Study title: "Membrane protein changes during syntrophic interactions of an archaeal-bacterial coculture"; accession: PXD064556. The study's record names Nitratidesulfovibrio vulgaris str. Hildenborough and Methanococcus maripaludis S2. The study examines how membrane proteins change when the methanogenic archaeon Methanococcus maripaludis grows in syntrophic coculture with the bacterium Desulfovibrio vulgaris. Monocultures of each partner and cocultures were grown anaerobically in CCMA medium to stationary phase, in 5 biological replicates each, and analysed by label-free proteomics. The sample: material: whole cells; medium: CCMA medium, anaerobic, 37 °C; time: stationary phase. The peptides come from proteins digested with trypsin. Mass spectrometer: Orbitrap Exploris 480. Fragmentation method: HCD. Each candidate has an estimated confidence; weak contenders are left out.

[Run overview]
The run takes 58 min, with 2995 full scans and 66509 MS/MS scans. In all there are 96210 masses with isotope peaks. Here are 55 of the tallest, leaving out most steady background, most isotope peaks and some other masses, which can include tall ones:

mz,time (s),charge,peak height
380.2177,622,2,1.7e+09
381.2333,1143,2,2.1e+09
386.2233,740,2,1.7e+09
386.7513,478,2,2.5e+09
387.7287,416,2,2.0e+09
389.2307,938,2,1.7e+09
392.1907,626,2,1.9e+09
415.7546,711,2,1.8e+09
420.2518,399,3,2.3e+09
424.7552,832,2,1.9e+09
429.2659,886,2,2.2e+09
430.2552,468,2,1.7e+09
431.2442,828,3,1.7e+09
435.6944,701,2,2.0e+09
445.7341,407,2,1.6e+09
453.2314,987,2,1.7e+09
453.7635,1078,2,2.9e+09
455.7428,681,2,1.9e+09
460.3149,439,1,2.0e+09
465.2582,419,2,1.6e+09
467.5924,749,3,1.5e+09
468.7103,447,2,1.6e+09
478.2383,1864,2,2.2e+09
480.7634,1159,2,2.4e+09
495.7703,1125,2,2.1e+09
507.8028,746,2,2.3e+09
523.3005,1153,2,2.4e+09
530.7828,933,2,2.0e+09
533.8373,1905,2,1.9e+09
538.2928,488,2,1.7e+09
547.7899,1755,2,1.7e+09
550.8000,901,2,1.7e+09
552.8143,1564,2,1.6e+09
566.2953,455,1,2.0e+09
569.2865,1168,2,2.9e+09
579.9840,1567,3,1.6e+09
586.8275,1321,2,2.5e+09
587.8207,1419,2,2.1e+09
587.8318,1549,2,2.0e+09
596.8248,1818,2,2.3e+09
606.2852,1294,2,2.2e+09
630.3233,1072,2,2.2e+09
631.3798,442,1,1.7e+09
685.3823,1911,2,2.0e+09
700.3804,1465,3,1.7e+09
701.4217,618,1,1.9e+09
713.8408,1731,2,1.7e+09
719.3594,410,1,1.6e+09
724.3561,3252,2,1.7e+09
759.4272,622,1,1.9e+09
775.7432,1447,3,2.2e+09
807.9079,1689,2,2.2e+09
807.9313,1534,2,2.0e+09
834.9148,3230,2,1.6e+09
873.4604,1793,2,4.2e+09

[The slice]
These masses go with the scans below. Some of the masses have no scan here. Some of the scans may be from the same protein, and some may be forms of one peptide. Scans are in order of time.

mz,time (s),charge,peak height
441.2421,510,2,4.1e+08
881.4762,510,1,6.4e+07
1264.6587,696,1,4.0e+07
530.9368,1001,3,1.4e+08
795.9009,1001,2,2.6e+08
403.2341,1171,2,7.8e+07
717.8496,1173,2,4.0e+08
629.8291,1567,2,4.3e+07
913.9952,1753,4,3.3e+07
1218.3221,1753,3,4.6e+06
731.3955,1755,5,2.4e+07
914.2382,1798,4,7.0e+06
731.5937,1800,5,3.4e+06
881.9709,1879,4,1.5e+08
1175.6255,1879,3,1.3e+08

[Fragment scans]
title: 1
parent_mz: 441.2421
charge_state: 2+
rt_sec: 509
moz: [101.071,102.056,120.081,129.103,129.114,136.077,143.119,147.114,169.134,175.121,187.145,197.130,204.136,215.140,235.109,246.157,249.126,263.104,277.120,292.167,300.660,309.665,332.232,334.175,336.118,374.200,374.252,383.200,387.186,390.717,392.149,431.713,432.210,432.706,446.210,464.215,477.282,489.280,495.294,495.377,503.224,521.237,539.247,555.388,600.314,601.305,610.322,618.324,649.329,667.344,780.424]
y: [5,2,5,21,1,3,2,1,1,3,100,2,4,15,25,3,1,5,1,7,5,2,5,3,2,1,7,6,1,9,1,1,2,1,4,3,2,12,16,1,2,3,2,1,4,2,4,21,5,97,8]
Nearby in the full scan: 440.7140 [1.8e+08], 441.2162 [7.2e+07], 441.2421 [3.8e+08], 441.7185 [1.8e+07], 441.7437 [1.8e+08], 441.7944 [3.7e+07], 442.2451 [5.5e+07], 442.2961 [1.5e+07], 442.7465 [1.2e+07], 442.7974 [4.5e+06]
Identified fragments: 187.145 (a2), 667.344 (y6), 129.103 (y1-H2O), 495.294 (y4), 215.140 (b2), 390.717 (y7 2+), 780.424 (y7), 292.167 (internal YK), 332.232 (y3), 649.329 (y6-H2O), 610.322 (y5), 204.136 (y2), 136.077 (Imm-Y), 464.215 (internal GDYK), 334.175 (y6 2+), 336.118 (internal GDY), 477.282 (y4-H2O), 197.130 (b2-H2O), 387.186 (b4), 147.114 (y1)
Match: TLGDYKGK, 99%
Source protein: Thiol peroxidase (tpX, Q72CQ5, Nitratidesulfovibrio vulgaris)
Probably mixed in: DFEDKAR [z=2] - 175.121 (y1), 246.157 (y2), 263.104 (b2), 374.252 (y3), 392.149 (b3), 489.280 (y4), 618.324 (y5)

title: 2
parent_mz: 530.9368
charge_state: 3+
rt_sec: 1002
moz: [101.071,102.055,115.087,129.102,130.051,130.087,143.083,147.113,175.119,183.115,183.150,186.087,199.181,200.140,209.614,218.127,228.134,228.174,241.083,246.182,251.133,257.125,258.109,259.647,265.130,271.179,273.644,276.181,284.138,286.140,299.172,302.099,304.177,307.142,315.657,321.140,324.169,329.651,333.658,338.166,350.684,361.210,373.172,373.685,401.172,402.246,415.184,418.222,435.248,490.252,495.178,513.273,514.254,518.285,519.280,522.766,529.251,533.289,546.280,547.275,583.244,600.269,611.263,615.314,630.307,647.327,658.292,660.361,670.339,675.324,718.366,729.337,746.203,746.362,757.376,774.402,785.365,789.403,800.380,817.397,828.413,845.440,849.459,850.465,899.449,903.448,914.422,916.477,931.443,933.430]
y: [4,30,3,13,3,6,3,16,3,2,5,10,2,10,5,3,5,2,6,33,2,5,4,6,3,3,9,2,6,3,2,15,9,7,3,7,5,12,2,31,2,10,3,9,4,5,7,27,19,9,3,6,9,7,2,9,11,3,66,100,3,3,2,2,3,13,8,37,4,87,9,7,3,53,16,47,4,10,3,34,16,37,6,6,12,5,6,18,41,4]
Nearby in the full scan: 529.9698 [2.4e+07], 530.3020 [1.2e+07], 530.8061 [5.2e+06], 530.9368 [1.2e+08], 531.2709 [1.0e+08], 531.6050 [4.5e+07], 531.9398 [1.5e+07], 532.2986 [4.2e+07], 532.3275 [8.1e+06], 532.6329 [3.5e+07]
Identified fragments: 547.275 (y5), 675.324 (b5), 546.280 (b4), 746.362 (b6), 774.402 (y7), 931.443 (b8), 660.361 (y6), 845.440 (y8), 817.397 (b7), 246.182 (y2), 338.166 (b5 2+), 102.055 (Imm-E), 418.222 (b3), 916.477 (y9), 757.376 (y7-NH3), 828.413 (y8-NH3), 147.113 (y1), 302.099 (internal GED), 129.102 (y1-H2O), 647.327 (a5), 329.651 (b5-NH3 2+), 899.449 (y9-NH3), 529.251 (b4-NH3), 361.210 (y3), 789.403 (a7), 186.087 (internal AN), 200.140 (internal NL-CO), 304.177 (b2), 273.644 (b4 2+), 522.766 (b9 2+), 373.685 (b6 2+), 718.366 (a6), 490.252 (y4), 514.254 (b9-NH3 2+), 658.292 (b5-NH3), 415.184 (internal LGED), 518.285 (a4), 729.337 (b6-NH3), 130.087 (y1-NH3), 914.422 (b8-NH3), 228.134 (internal NL), 209.614 (b3 2+), 257.125 (internal AAN), 903.448 (a8), 101.071 (Imm-Q), 401.172 (internal GEDV), 258.109 (internal QE), 115.087 (internal AA-CO), 143.083 (internal AA), 265.130 (b4-NH3 2+), 299.172 (internal ANL), 276.181 (a2)
Match: RFNQEAANLGEDVK, 99%
Source protein: Thiol peroxidase (tpX, Q72CQ5, Nitratidesulfovibrio vulgaris)

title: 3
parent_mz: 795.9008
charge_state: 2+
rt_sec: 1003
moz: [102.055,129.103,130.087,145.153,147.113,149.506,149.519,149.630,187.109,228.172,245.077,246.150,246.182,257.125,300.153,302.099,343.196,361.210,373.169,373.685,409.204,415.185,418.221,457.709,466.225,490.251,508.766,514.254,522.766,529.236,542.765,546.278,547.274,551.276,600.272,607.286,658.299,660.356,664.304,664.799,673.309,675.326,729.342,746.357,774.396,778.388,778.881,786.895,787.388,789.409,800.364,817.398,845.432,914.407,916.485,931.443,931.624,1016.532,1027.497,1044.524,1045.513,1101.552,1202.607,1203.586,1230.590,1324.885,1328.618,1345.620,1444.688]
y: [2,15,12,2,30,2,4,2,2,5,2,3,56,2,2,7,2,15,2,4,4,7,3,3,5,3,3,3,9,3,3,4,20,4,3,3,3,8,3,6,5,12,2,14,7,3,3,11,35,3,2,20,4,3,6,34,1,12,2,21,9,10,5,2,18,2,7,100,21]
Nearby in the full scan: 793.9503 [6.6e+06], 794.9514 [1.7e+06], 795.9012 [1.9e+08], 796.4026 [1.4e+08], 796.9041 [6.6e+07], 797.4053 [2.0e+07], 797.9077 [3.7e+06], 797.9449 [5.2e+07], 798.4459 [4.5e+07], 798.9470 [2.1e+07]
The same neutral mass as scan 2, at another charge and at about the same time. Shared peaks include that scan's y2, y3, y4, y5, y6, y7, y8 and y9.
Identified fragments: 1345.620 (b12), 246.182 (y2), 787.388 (p-NH3 2+), 931.443 (b8), 147.113 (y1), 1444.688 (b13), 1044.524 (b9), 547.274 (y5), 817.398 (b7), 1230.590 (b11), 129.103 (y1-H2O), 361.210 (y3), 746.357 (b6), 675.326 (b5), 1016.532 (a9), 130.087 (y1-NH3), 786.895 (p-H2O 2+), 1101.552 (b10), 522.766 (b9 2+), 1045.513 (y10), 660.356 (y6), 302.099 (internal GED), 774.396 (y7), 415.185 (internal LGED), 916.485 (y9), 664.799 (b12-NH3 2+), 466.225 (b8 2+), 228.172 (y2-H2O), 673.309 (b12 2+), 409.204 (b7 2+), 546.278 (b4), 551.276 (b10 2+), 845.432 (y8), 490.251 (y4), 418.221 (b3), 457.709 (b8-NH3 2+), 514.254 (b9-NH3 2+), 664.304 (b12-H2O 2+), 914.407 (b8-NH3), 658.299 (b5-NH3), 542.765 (b10-NH3 2+), 607.286 (b11-NH3 2+), 729.342 (b6-NH3), 1027.497 (b9-NH3), 102.055 (Imm-E), 800.364 (b7-NH3), 245.077 (internal ED), 343.196 (y3-H2O), 257.125 (internal AAN)
Match: RFNQEAANLGEDVK, 99%
Source protein: Thiol peroxidase (tpX, Q72CQ5, Nitratidesulfovibrio vulgaris)

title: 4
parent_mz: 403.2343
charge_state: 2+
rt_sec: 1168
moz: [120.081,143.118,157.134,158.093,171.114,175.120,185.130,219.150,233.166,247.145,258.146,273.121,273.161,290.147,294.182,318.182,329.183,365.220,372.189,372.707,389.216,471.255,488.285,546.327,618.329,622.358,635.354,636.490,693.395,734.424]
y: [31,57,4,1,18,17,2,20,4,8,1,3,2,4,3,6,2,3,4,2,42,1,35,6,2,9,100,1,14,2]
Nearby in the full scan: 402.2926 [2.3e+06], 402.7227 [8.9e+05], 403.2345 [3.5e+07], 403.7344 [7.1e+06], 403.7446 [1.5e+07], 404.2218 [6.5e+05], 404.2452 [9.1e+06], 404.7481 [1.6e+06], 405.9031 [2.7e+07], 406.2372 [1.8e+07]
Identified fragments: 635.354 (y5), 143.118 (a2), 389.216 (y3), 488.285 (y4), 120.081 (Imm-F), 219.150 (internal VF-CO), 171.114 (b2), 175.120 (y1), 247.145 (internal VF), 318.182 (b3), 290.147 (y2), 372.189 (y3-NH3), 273.121 (y2-NH3), 734.424 (y6), 618.329 (y5-NH3), 158.093 (y1-NH3), 471.255 (y4-NH3)
Match: AVFVVDR, 99%
Source protein: Thiol peroxidase (tpX, Q72CQ5, Nitratidesulfovibrio vulgaris)
Probably mixed in: IAGSIAFK [z=2] - 185.130 (b2), 294.182 (y2), 329.183 (b4), 365.220 (y3), 622.358 (y6), 693.395 (y7)

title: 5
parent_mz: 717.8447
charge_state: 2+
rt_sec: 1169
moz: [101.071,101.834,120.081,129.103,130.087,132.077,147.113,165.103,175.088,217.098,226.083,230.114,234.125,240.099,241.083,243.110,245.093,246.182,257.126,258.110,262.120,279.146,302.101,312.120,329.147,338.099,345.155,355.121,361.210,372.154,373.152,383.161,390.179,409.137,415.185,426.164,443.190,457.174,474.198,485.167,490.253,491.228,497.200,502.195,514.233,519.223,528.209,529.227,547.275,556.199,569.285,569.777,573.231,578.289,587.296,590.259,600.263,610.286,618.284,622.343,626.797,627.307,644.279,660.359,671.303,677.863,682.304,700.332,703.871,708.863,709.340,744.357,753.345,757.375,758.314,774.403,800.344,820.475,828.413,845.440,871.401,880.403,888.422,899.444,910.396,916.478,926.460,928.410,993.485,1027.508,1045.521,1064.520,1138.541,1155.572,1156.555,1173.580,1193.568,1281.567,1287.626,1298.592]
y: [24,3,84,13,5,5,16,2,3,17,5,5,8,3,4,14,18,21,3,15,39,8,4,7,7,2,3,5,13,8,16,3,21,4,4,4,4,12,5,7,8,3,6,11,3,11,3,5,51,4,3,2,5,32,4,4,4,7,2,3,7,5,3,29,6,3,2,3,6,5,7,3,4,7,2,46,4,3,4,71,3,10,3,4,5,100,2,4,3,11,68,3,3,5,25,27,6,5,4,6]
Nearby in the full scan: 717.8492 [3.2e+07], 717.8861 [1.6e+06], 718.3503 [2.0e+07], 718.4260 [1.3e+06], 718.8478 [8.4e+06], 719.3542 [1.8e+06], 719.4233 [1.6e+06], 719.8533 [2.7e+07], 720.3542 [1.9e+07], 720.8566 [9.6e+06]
Against scan 3, the neutral mass is about 156.11 Da lighter. Recurring here: that scan's y3, y4, y5, y6, y7, y8, y9 and y10. Moved by the same mass: that scan's b5 to 519.223 (b4 here), b6 to 590.259 (b5 here), b9 to 888.422 (b8 here).
Identified fragments: 916.478 (y9), 120.081 (Imm-F), 845.440 (y8), 1045.521 (y10), 547.275 (y5), 774.403 (y7), 262.120 (b2), 578.289 (y11-H2O 2+), 660.359 (y6), 1173.580 (y11), 1156.555 (y11-NH3), 101.071 (Imm-Q), 390.179 (b3), 246.182 (y2), 245.093 (b2-NH3), 147.113 (y1), 373.152 (b3-NH3), 258.110 (internal QE), 243.110 (internal NQ), 361.210 (y3), 129.103 (y1-H2O), 502.195 (b4-NH3), 1027.508 (y10-H2O), 519.223 (b4), 372.154 (internal NQE), 234.125 (a2), 490.253 (y4), 709.340 (p-NH3 2+), 757.375 (y7-NH3), 329.147 (internal QEA), 130.087 (y1-NH3), 1155.572 (y11-H2O), 573.231 (b5-NH3), 230.114 (internal QE-CO), 899.444 (y9-NH3), 590.259 (b5), 1287.626 (y12), 302.101 (internal GED), 828.413 (y8-NH3), 443.190 (internal NQEA), 587.296 (y11 2+), 415.185 (internal LGED), 888.422 (b8), 871.401 (b8-NH3), 257.126 (internal AAN), 491.228 (a4), 240.099 (internal QE-H2O), 758.314 (b7-NH3)
Match: FNQEAANLGEDVK, 90%
Source protein: Thiol peroxidase (tpX, Q72CQ5, Nitratidesulfovibrio vulgaris)

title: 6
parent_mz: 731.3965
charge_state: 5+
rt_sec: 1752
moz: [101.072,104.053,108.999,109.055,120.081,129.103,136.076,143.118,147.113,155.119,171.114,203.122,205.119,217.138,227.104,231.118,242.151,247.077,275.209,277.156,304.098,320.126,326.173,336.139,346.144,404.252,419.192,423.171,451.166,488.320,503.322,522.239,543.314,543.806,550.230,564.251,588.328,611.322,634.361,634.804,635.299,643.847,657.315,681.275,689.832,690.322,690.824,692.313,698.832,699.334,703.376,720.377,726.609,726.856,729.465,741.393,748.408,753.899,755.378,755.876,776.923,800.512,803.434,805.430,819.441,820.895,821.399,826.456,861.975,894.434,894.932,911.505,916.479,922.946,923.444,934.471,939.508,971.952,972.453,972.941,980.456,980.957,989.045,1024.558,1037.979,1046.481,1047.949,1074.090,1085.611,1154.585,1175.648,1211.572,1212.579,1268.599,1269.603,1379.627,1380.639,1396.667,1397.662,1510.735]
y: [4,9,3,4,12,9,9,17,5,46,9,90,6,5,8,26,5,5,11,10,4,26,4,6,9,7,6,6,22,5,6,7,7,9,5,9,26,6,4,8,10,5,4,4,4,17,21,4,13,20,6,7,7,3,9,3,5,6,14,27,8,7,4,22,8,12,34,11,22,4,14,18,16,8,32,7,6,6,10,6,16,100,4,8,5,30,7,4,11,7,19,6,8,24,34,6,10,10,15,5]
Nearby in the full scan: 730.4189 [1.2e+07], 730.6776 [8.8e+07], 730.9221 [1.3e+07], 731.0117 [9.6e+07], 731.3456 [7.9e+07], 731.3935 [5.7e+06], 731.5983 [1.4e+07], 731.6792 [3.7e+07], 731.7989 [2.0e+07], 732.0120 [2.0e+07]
Identified fragments: 588.328 (y12 2+), 805.430 (b15 2+), 861.975 (b16 2+), 1175.648 (y12), 911.505 (b17 2+), 143.118 (a2), 916.479 (y18 2+), 120.081 (Imm-F), 275.209 (y2), 136.076 (Imm-Y), 129.103 (y1-H2O), 729.465 (y8), 171.114 (b2), 1024.558 (b19 2+), 800.512 (y9), 753.899 (y15 2+), 703.376 (y14 2+), 611.322 (y18 3+), 488.320 (y5), 147.113 (y1), 643.847 (y13-H2O 2+), 242.151 (internal GAI), 748.408 (y22 3+), 326.173 (internal VPE), 803.434 (y16 2+), 657.315 (internal PEVTTE), 101.072 (Imm-Q), 1074.090 (b20 2+), 741.393 (b14 2+)
Match: AVFVVDRNGTITHAQIVPEVTTEPDYAGAIAAAKK, 90%
Source protein: Thiol peroxidase (tpX, Q72CQ5, Nitratidesulfovibrio vulgaris)
Probably mixed in: VMDGFMIQGGGYDANMVEKK [z=3] - 231.118 (b2), 346.144 (b3), 404.252 (y3), 503.322 (y4), 634.361 (y5), 681.275 (b6), 819.441 (y7), 934.471 (y8), 1211.572 (y11), 1268.599 (y12), 1396.667 (y13)

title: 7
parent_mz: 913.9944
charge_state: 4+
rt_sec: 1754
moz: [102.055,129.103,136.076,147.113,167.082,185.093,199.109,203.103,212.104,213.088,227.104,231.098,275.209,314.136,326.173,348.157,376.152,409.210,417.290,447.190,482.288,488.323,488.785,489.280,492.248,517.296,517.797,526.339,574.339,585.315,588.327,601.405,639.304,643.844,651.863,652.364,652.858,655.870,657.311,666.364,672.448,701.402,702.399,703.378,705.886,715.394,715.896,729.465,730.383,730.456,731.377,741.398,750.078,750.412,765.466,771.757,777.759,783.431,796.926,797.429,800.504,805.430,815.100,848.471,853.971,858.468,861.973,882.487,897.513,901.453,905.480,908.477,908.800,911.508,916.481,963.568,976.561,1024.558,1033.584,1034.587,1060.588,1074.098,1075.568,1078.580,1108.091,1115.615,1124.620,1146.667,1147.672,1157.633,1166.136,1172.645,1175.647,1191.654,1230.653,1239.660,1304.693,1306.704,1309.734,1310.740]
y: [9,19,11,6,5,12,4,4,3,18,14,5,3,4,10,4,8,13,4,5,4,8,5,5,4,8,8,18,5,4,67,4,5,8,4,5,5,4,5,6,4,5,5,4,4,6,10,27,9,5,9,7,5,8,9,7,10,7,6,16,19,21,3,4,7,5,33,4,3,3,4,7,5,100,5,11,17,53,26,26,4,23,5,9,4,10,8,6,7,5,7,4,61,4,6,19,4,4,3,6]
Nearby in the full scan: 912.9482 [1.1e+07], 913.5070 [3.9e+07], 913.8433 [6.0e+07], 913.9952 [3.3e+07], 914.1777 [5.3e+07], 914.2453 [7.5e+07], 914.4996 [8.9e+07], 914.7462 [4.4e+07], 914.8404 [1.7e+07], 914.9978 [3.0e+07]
The same neutral mass as scan 6, at another charge and at about the same time. The peaks in common include that scan's y2, y5, y8, y9, y12, y12 2+, y14 2+ and y18 2+.
Identified fragments: 911.508 (b17 2+), 588.327 (y12 2+), 1175.647 (y12), 1024.558 (b19 2+), 861.973 (b16 2+), 729.465 (y8), 1074.098 (b20 2+), 805.430 (b15 2+), 1239.660 (b23 2+), 129.103 (y1-H2O), 800.504 (y9), 213.088 (internal PD), 227.104 (internal PE), 185.093 (internal PD-CO), 136.076 (Imm-Y), 963.568 (y10), 326.173 (internal VPE), 1115.615 (b21-H2O 2+), 102.055 (Imm-E), 376.152 (internal PDY), 1124.620 (b21 2+), 488.323 (y5), 643.844 (y13-H2O 2+), 750.412 (b21 3+ iso1), 741.398 (b14 2+), 1166.136 (b22-H2O 2+), 796.926 (b15-NH3 2+), 1230.653 (b23-H2O 2+), 147.113 (y1), 657.311 (internal PEVTTE), 1157.633 (y12-H2O), 750.078 (b21 3+), 652.858 (y13 2+), 231.098 (internal TE), 447.190 (internal PDYA), 916.481 (y18 2+), 1304.693 (y13), 482.288 (y10 2+), 601.405 (y6), 705.886 (b13 2+), 417.290 (y4), 672.448 (y7), 1172.645 (b11), 203.103 (internal TT), 703.378 (y14 2+), 199.109 (internal PE-CO), 1060.588 (y11-H2O), 275.209 (y2)
Match: AVFVVDRNGTITHAQIVPEVTTEPDYAGAIAAAKK, 99%
Source protein: Thiol peroxidase (tpX, Q72CQ5, Nitratidesulfovibrio vulgaris)
Probably mixed in: KMVEEIKPDFIVYIGPNPAAPGPKK [z=3] - 526.339 (y5), 730.383 (b6), 765.466 (y8), 976.561 (y10), 1033.584 (y11), 1146.667 (y12), 1309.734 (y13)

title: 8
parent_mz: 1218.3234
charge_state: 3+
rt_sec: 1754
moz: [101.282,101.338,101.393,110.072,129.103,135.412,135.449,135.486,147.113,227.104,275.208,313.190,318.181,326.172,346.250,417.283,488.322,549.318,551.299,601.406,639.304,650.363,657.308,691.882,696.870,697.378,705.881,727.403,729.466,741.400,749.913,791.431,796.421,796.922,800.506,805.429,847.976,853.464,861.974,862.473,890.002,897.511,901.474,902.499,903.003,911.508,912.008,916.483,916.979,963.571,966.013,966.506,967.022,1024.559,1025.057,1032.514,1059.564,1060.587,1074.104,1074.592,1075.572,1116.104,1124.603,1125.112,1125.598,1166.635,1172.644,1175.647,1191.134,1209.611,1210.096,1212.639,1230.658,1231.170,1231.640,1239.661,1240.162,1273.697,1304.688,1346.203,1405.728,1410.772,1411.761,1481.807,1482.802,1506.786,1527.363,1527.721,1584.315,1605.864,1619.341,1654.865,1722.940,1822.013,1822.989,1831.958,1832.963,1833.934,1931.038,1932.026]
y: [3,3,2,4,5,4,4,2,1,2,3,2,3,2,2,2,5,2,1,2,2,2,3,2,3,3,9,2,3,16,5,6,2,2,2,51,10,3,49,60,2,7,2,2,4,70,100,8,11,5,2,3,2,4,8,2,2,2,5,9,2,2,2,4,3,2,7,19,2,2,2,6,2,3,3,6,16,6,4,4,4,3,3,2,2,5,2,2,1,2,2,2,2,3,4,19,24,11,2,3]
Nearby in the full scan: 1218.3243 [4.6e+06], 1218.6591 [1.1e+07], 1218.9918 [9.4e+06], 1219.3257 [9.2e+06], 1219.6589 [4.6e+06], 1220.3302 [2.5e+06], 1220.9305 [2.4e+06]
The same neutral mass as scan 7, in a different charge state and at about the same time. Shared peaks include that scan's y5, y6, y8, y9, y10, y12, y13 and y18 2+.
Identified fragments: 912.008 (b17 2+ iso1), 911.508 (b17 2+), 862.473 (b16 2+ iso1), 805.429 (b15 2+), 861.974 (b16 2+), 1832.963 (y18 iso1), 1831.958 (y18), 1175.647 (y12), 1240.162 (b23 2+ iso1), 741.400 (b14 2+), 916.979 (y18 2+ iso1), 705.881 (b13 2+), 1025.057 (b19 2+ iso1), 916.483 (y18 2+), 1172.644 (b11), 1239.661 (b23 2+), 1212.639 (p-NH3 3+), 1273.697 (b12), 1506.786 (y15), 963.571 (y10), 1074.104 (b20 2+), 488.322 (y5), 129.103 (y1-H2O), 1125.112 (b21 2+ iso1), 110.072 (Imm-H), 1024.559 (b19 2+), 1304.688 (y13), 903.003 (b17-NH3 2+), 1405.728 (y14), 1932.026 (y19 iso1), 657.308 (internal PEVTTE), 1231.170 (b23-H2O 2+ iso1), 697.378 (b13-NH3 2+), 1822.013 (b17), 729.466 (y8), 275.208 (y2), 696.870 (b13-H2O 2+), 1410.772 (b13), 318.181 (b3), 853.464 (b16-NH3 2+), 902.499 (b17-H2O 2+), 796.922 (b15-NH3 2+), 326.172 (internal VPE), 966.013 (y19 2+), 1482.802 (b14 iso1), 1481.807 (b14), 346.250 (y3), 1166.635 (b22-NH3 2+), 1060.587 (y11-H2O), 1931.038 (y19), 313.190 (internal AQI), 1116.104 (b21-NH3 2+), 417.283 (y4), 1124.603 (b21 2+), 1605.864 (y16), 1230.658 (b23-H2O 2+), 227.104 (internal PE), 800.506 (y9), 601.406 (y6), 1059.564 (b10), 1722.940 (b16), 796.421 (b15-H2O 2+), 147.113 (y1)
Match: AVFVVDRNGTITHAQIVPEVTTEPDYAGAIAAAKK, 99%
Source protein: Thiol peroxidase (tpX, Q72CQ5, Nitratidesulfovibrio vulgaris)

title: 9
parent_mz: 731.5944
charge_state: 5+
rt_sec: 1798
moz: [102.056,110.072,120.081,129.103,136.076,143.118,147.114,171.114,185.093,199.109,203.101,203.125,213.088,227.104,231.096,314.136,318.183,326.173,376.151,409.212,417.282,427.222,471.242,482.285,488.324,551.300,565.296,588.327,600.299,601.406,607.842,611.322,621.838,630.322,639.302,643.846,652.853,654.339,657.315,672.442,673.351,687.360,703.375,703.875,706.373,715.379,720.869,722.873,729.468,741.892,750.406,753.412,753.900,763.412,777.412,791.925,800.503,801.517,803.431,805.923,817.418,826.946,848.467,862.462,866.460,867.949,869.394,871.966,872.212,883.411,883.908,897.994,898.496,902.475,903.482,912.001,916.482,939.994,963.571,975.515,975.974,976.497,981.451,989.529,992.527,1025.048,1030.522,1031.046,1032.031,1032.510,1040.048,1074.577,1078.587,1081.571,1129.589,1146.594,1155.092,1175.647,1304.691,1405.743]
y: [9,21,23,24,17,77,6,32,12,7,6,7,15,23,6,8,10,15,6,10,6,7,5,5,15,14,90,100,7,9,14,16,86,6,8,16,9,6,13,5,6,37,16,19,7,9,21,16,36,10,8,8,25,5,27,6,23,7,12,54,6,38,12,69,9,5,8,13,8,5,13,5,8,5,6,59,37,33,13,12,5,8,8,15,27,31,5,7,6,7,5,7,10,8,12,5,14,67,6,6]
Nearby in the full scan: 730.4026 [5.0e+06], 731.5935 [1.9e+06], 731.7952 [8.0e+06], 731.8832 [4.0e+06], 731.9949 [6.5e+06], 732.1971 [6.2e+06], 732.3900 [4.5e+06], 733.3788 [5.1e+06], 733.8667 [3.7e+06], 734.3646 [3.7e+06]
Against scan 7, the neutral mass is about 0.99 Da heavier. Recurring here: scan 7's y10, y10 2+, y12, y12 2+, y13, y13 2+, y14 2+ and y18 2+. Shifted by that mass, divided by the ion's charge: that scan's b13 2+ to 706.373, b14 2+ to 741.892, b15 2+ to 805.923, b16 2+ to 862.462, b17 2+ to 912.001.
Identified fragments: 588.327 (y12 2+), 143.118 (a2), 862.462 (b16 2+), 1175.647 (y12), 912.001 (b17 2+), 805.923 (b15 2+), 916.482 (y18 2+), 729.468 (y8), 171.114 (b2), 1025.048 (b19 2+), 753.900 (y15 2+), 129.103 (y1-H2O), 227.104 (internal PE), 800.503 (y9), 120.081 (Imm-F), 110.072 (Imm-H), 703.875 (y14 2+ iso1), 136.076 (Imm-Y), 703.375 (y14 2+), 611.322 (y18 3+), 643.846 (y13-H2O 2+), 326.173 (internal VPE), 488.324 (y5), 213.088 (internal PD), 963.571 (y10), 657.315 (internal PEVTTE), 803.431 (y16 2+), 185.093 (internal PD-CO), 1078.587 (y11), 318.183 (b3), 741.892 (b14 2+), 601.406 (y6), 102.056 (Imm-E), 652.853 (y13 2+), 750.406 (b21 3+), 199.109 (internal PE-CO), 706.373 (b13 2+), 427.222 (internal PEVT), 1074.577 (b20 2+), 417.282 (y4), 376.151 (internal PDY), 1304.691 (y13), 147.114 (y1), 231.096 (internal TE), 1405.743 (y14), 903.482 (b17-NH3 2+), 672.442 (y7), 902.475 (b8), 482.285 (y10 2+), 867.949 (y17 2+)
Match: AVFVVDRN(deam)GTITHAQIVPEVTTEPDYAGAIAAAKK, 90%
Source protein: Thiol peroxidase (tpX, Q72CQ5, Nitratidesulfovibrio vulgaris)

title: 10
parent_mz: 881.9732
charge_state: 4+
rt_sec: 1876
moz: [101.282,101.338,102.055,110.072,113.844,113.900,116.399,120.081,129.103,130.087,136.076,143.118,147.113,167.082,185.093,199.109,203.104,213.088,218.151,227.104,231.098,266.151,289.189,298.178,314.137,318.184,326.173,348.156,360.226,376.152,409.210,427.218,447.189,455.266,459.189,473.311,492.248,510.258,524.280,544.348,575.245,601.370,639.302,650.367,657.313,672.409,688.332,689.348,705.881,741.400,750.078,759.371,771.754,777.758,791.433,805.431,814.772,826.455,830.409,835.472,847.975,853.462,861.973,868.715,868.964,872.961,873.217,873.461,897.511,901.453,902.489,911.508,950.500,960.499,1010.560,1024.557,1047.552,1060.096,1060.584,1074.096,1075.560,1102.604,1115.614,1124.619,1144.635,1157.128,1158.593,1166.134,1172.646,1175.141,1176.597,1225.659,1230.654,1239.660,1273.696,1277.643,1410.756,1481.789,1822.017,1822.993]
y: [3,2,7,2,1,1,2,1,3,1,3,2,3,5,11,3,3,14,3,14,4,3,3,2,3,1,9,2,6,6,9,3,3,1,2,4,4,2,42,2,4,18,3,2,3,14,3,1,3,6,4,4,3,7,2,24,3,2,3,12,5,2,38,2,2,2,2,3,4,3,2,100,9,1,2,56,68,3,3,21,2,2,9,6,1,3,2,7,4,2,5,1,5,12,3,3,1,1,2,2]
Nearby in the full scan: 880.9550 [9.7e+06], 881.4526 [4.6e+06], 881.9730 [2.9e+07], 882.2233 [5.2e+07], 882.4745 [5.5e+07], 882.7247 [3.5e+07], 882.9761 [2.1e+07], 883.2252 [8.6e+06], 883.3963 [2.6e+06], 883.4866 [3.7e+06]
Compared with scan 6, this peptide measures about 128.08 Da lighter. Recurring here: scan 6's b14 2+, b15 2+, b16 2+, b17 2+, b19 2+, b20 2+ and y1. Moved by the same mass, divided by the ion's charge: that scan's y8 to 601.370 (y7 here), y12 to 1047.552 (y11 here), y12 2+ to 524.280 (y11 2+ here).
Identified fragments: 911.508 (b17 2+), 1047.552 (y11), 1024.557 (b19 2+), 524.280 (y11 2+), 861.973 (b16 2+), 805.431 (b15 2+), 1074.096 (b20 2+), 601.370 (y7), 227.104 (internal PE), 672.409 (y8), 213.088 (internal PD), 1239.660 (b23 2+), 835.472 (y9), 185.093 (internal PD-CO), 1115.614 (b21-H2O 2+), 326.173 (internal VPE), 950.500 (y10), 1166.134 (b22-H2O 2+), 102.055 (Imm-E), 360.226 (y4), 376.152 (internal PDY), 741.400 (b14 2+), 1124.619 (b21 2+), 1176.597 (y12), 1230.654 (b23-H2O 2+), 575.245 (internal PDYAGA), 473.311 (y5), 1172.646 (b11), 750.078 (b21 3+), 231.098 (internal TE), 199.109 (internal PE-CO), 218.151 (y2), 447.189 (internal PDYA), 289.189 (y3), 657.313 (internal PEVTTE), 203.104 (internal TT), 136.076 (Imm-Y), 1277.643 (y13), 1273.696 (b12), 129.103 (y1-H2O), 147.113 (y1), 705.881 (b13 2+), 427.218 (internal PEVT), 544.348 (y6), 1822.017 (b17), 1175.141 (b22 2+), 1158.593 (y12-H2O), 853.462 (b16-NH3 2+), 143.118 (a2), 110.072 (Imm-H), 318.184 (b3), 1410.756 (b13), 120.081 (Imm-F), 130.087 (y1-NH3), 1481.789 (b14)
Match: AVFVVDRNGTITHAQIVPEVTTEPDYAGAIAAAK, 99%
Source protein: Thiol peroxidase (tpX, Q72CQ5, Nitratidesulfovibrio vulgaris)

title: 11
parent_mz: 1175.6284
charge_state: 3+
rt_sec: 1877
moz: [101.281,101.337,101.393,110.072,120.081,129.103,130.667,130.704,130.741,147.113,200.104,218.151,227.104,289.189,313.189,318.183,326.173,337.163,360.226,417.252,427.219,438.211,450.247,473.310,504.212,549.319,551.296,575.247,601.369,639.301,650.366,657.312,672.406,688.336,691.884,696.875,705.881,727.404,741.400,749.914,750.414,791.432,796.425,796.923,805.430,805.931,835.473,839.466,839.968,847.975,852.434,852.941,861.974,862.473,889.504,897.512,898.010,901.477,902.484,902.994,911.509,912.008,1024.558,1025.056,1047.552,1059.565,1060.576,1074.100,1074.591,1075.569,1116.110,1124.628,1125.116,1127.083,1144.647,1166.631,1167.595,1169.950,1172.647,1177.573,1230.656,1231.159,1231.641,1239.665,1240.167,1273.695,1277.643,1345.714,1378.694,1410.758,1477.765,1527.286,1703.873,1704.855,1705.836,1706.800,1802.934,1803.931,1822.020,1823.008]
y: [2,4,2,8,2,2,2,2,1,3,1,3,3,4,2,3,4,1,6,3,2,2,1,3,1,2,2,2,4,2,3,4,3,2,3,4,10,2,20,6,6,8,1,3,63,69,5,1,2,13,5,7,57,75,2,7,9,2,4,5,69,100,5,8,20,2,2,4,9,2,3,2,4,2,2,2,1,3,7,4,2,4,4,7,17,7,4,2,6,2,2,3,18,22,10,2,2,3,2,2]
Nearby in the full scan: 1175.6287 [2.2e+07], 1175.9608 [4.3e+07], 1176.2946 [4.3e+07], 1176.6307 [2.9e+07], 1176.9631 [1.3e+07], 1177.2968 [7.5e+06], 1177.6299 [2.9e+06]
Same neutral mass as scan 10, in a different charge state and at about the same time. Recurring here: scan 10's y3, y4, y5, y7, y8, y9, y11 and y13.
Identified fragments: 912.008 (b17 2+ iso1), 862.473 (b16 2+ iso1), 805.931 (b15 2+ iso1), 911.509 (b17 2+), 805.430 (b15 2+), 861.974 (b16 2+), 1047.552 (y11), 741.400 (b14 2+), 1703.873 (y17), 1240.167 (b23 2+ iso1), 705.881 (b13 2+), 110.072 (Imm-H), 1025.056 (b19 2+ iso1), 1273.695 (b12), 852.941 (y17 2+ iso1), 1172.647 (b11), 1239.665 (b23 2+), 360.226 (y4), 1378.694 (y14), 902.994 (b17-NH3 2+), 835.473 (y9), 852.434 (y17 2+), 1024.558 (b19 2+), 696.875 (b13-H2O 2+), 601.369 (y7), 1277.643 (y13), 1074.100 (b20 2+), 1231.159 (b23-NH3 2+), 657.312 (internal PEVTTE), 326.173 (internal VPE), 289.189 (y3), 318.183 (b3), 218.151 (y2), 227.104 (internal PE), 796.923 (b15-NH3 2+), 672.406 (y8), 1803.931 (y18 iso1), 417.252 (b4), 473.310 (y5), 1116.110 (b21-NH3 2+), 1169.950 (p-NH3 3+), 147.113 (y1), 313.189 (internal AQI), 1410.758 (b13), 1823.008 (b17 iso1), 1166.631 (b22-NH3 2+), 129.103 (y1-H2O), 1230.656 (b23-H2O 2+), 1477.765 (y15), 575.247 (internal PDYAGA), 1802.934 (y18), 120.081 (Imm-F), 1822.020 (b17), 1345.714 (b25 2+), 438.211 (internal THAQ), 1144.647 (a11), 1059.565 (b10), 427.219 (internal PEVT), 200.104 (internal AQ), 450.247 (internal HAQI), 796.425 (b15-H2O 2+), 504.212 (internal PDYAG), 337.163 (internal HAQ)
Match: AVFVVDRNGTITHAQIVPEVTTEPDYAGAIAAAK, 99%
Source protein: Thiol peroxidase (tpX, Q72CQ5, Nitratidesulfovibrio vulgaris)

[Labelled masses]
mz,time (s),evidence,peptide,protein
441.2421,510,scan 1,TLGDYKGK,tpX
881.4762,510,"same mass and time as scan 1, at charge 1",TLGDYKGK,tpX
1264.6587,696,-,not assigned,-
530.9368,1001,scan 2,RFNQEAANLGEDVK,tpX
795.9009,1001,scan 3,RFNQEAANLGEDVK,tpX
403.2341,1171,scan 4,AVFVVDR,tpX
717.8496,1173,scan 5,FNQEAANLGEDVK,tpX
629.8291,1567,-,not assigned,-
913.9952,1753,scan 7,AVFVVDRNGTITHAQIVPEVTTEPDYAGAIAAAKK,tpX
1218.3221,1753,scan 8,AVFVVDRNGTITHAQIVPEVTTEPDYAGAIAAAKK,tpX
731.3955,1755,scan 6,AVFVVDRNGTITHAQIVPEVTTEPDYAGAIAAAKK,tpX
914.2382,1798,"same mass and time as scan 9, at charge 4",AVFVVDRN(deam)GTITHAQIVPEVTTEPDYAGAIAAAKK,tpX
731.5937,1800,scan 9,AVFVVDRN(deam)GTITHAQIVPEVTTEPDYAGAIAAAKK,tpX
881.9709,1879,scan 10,AVFVVDRNGTITHAQIVPEVTTEPDYAGAIAAAK,tpX
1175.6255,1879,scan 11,AVFVVDRNGTITHAQIVPEVTTEPDYAGAIAAAK,tpX

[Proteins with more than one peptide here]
- Scans 1, 2, 3, 4, 5, 6, 7, 8, 9, 10 and 11: 6 peptides of Thiol peroxidase (tpX, Q72CQ5, Nitratidesulfovibrio vulgaris). These scans cover residues 43-50, 71-84 and 136-170 of its 172 residues.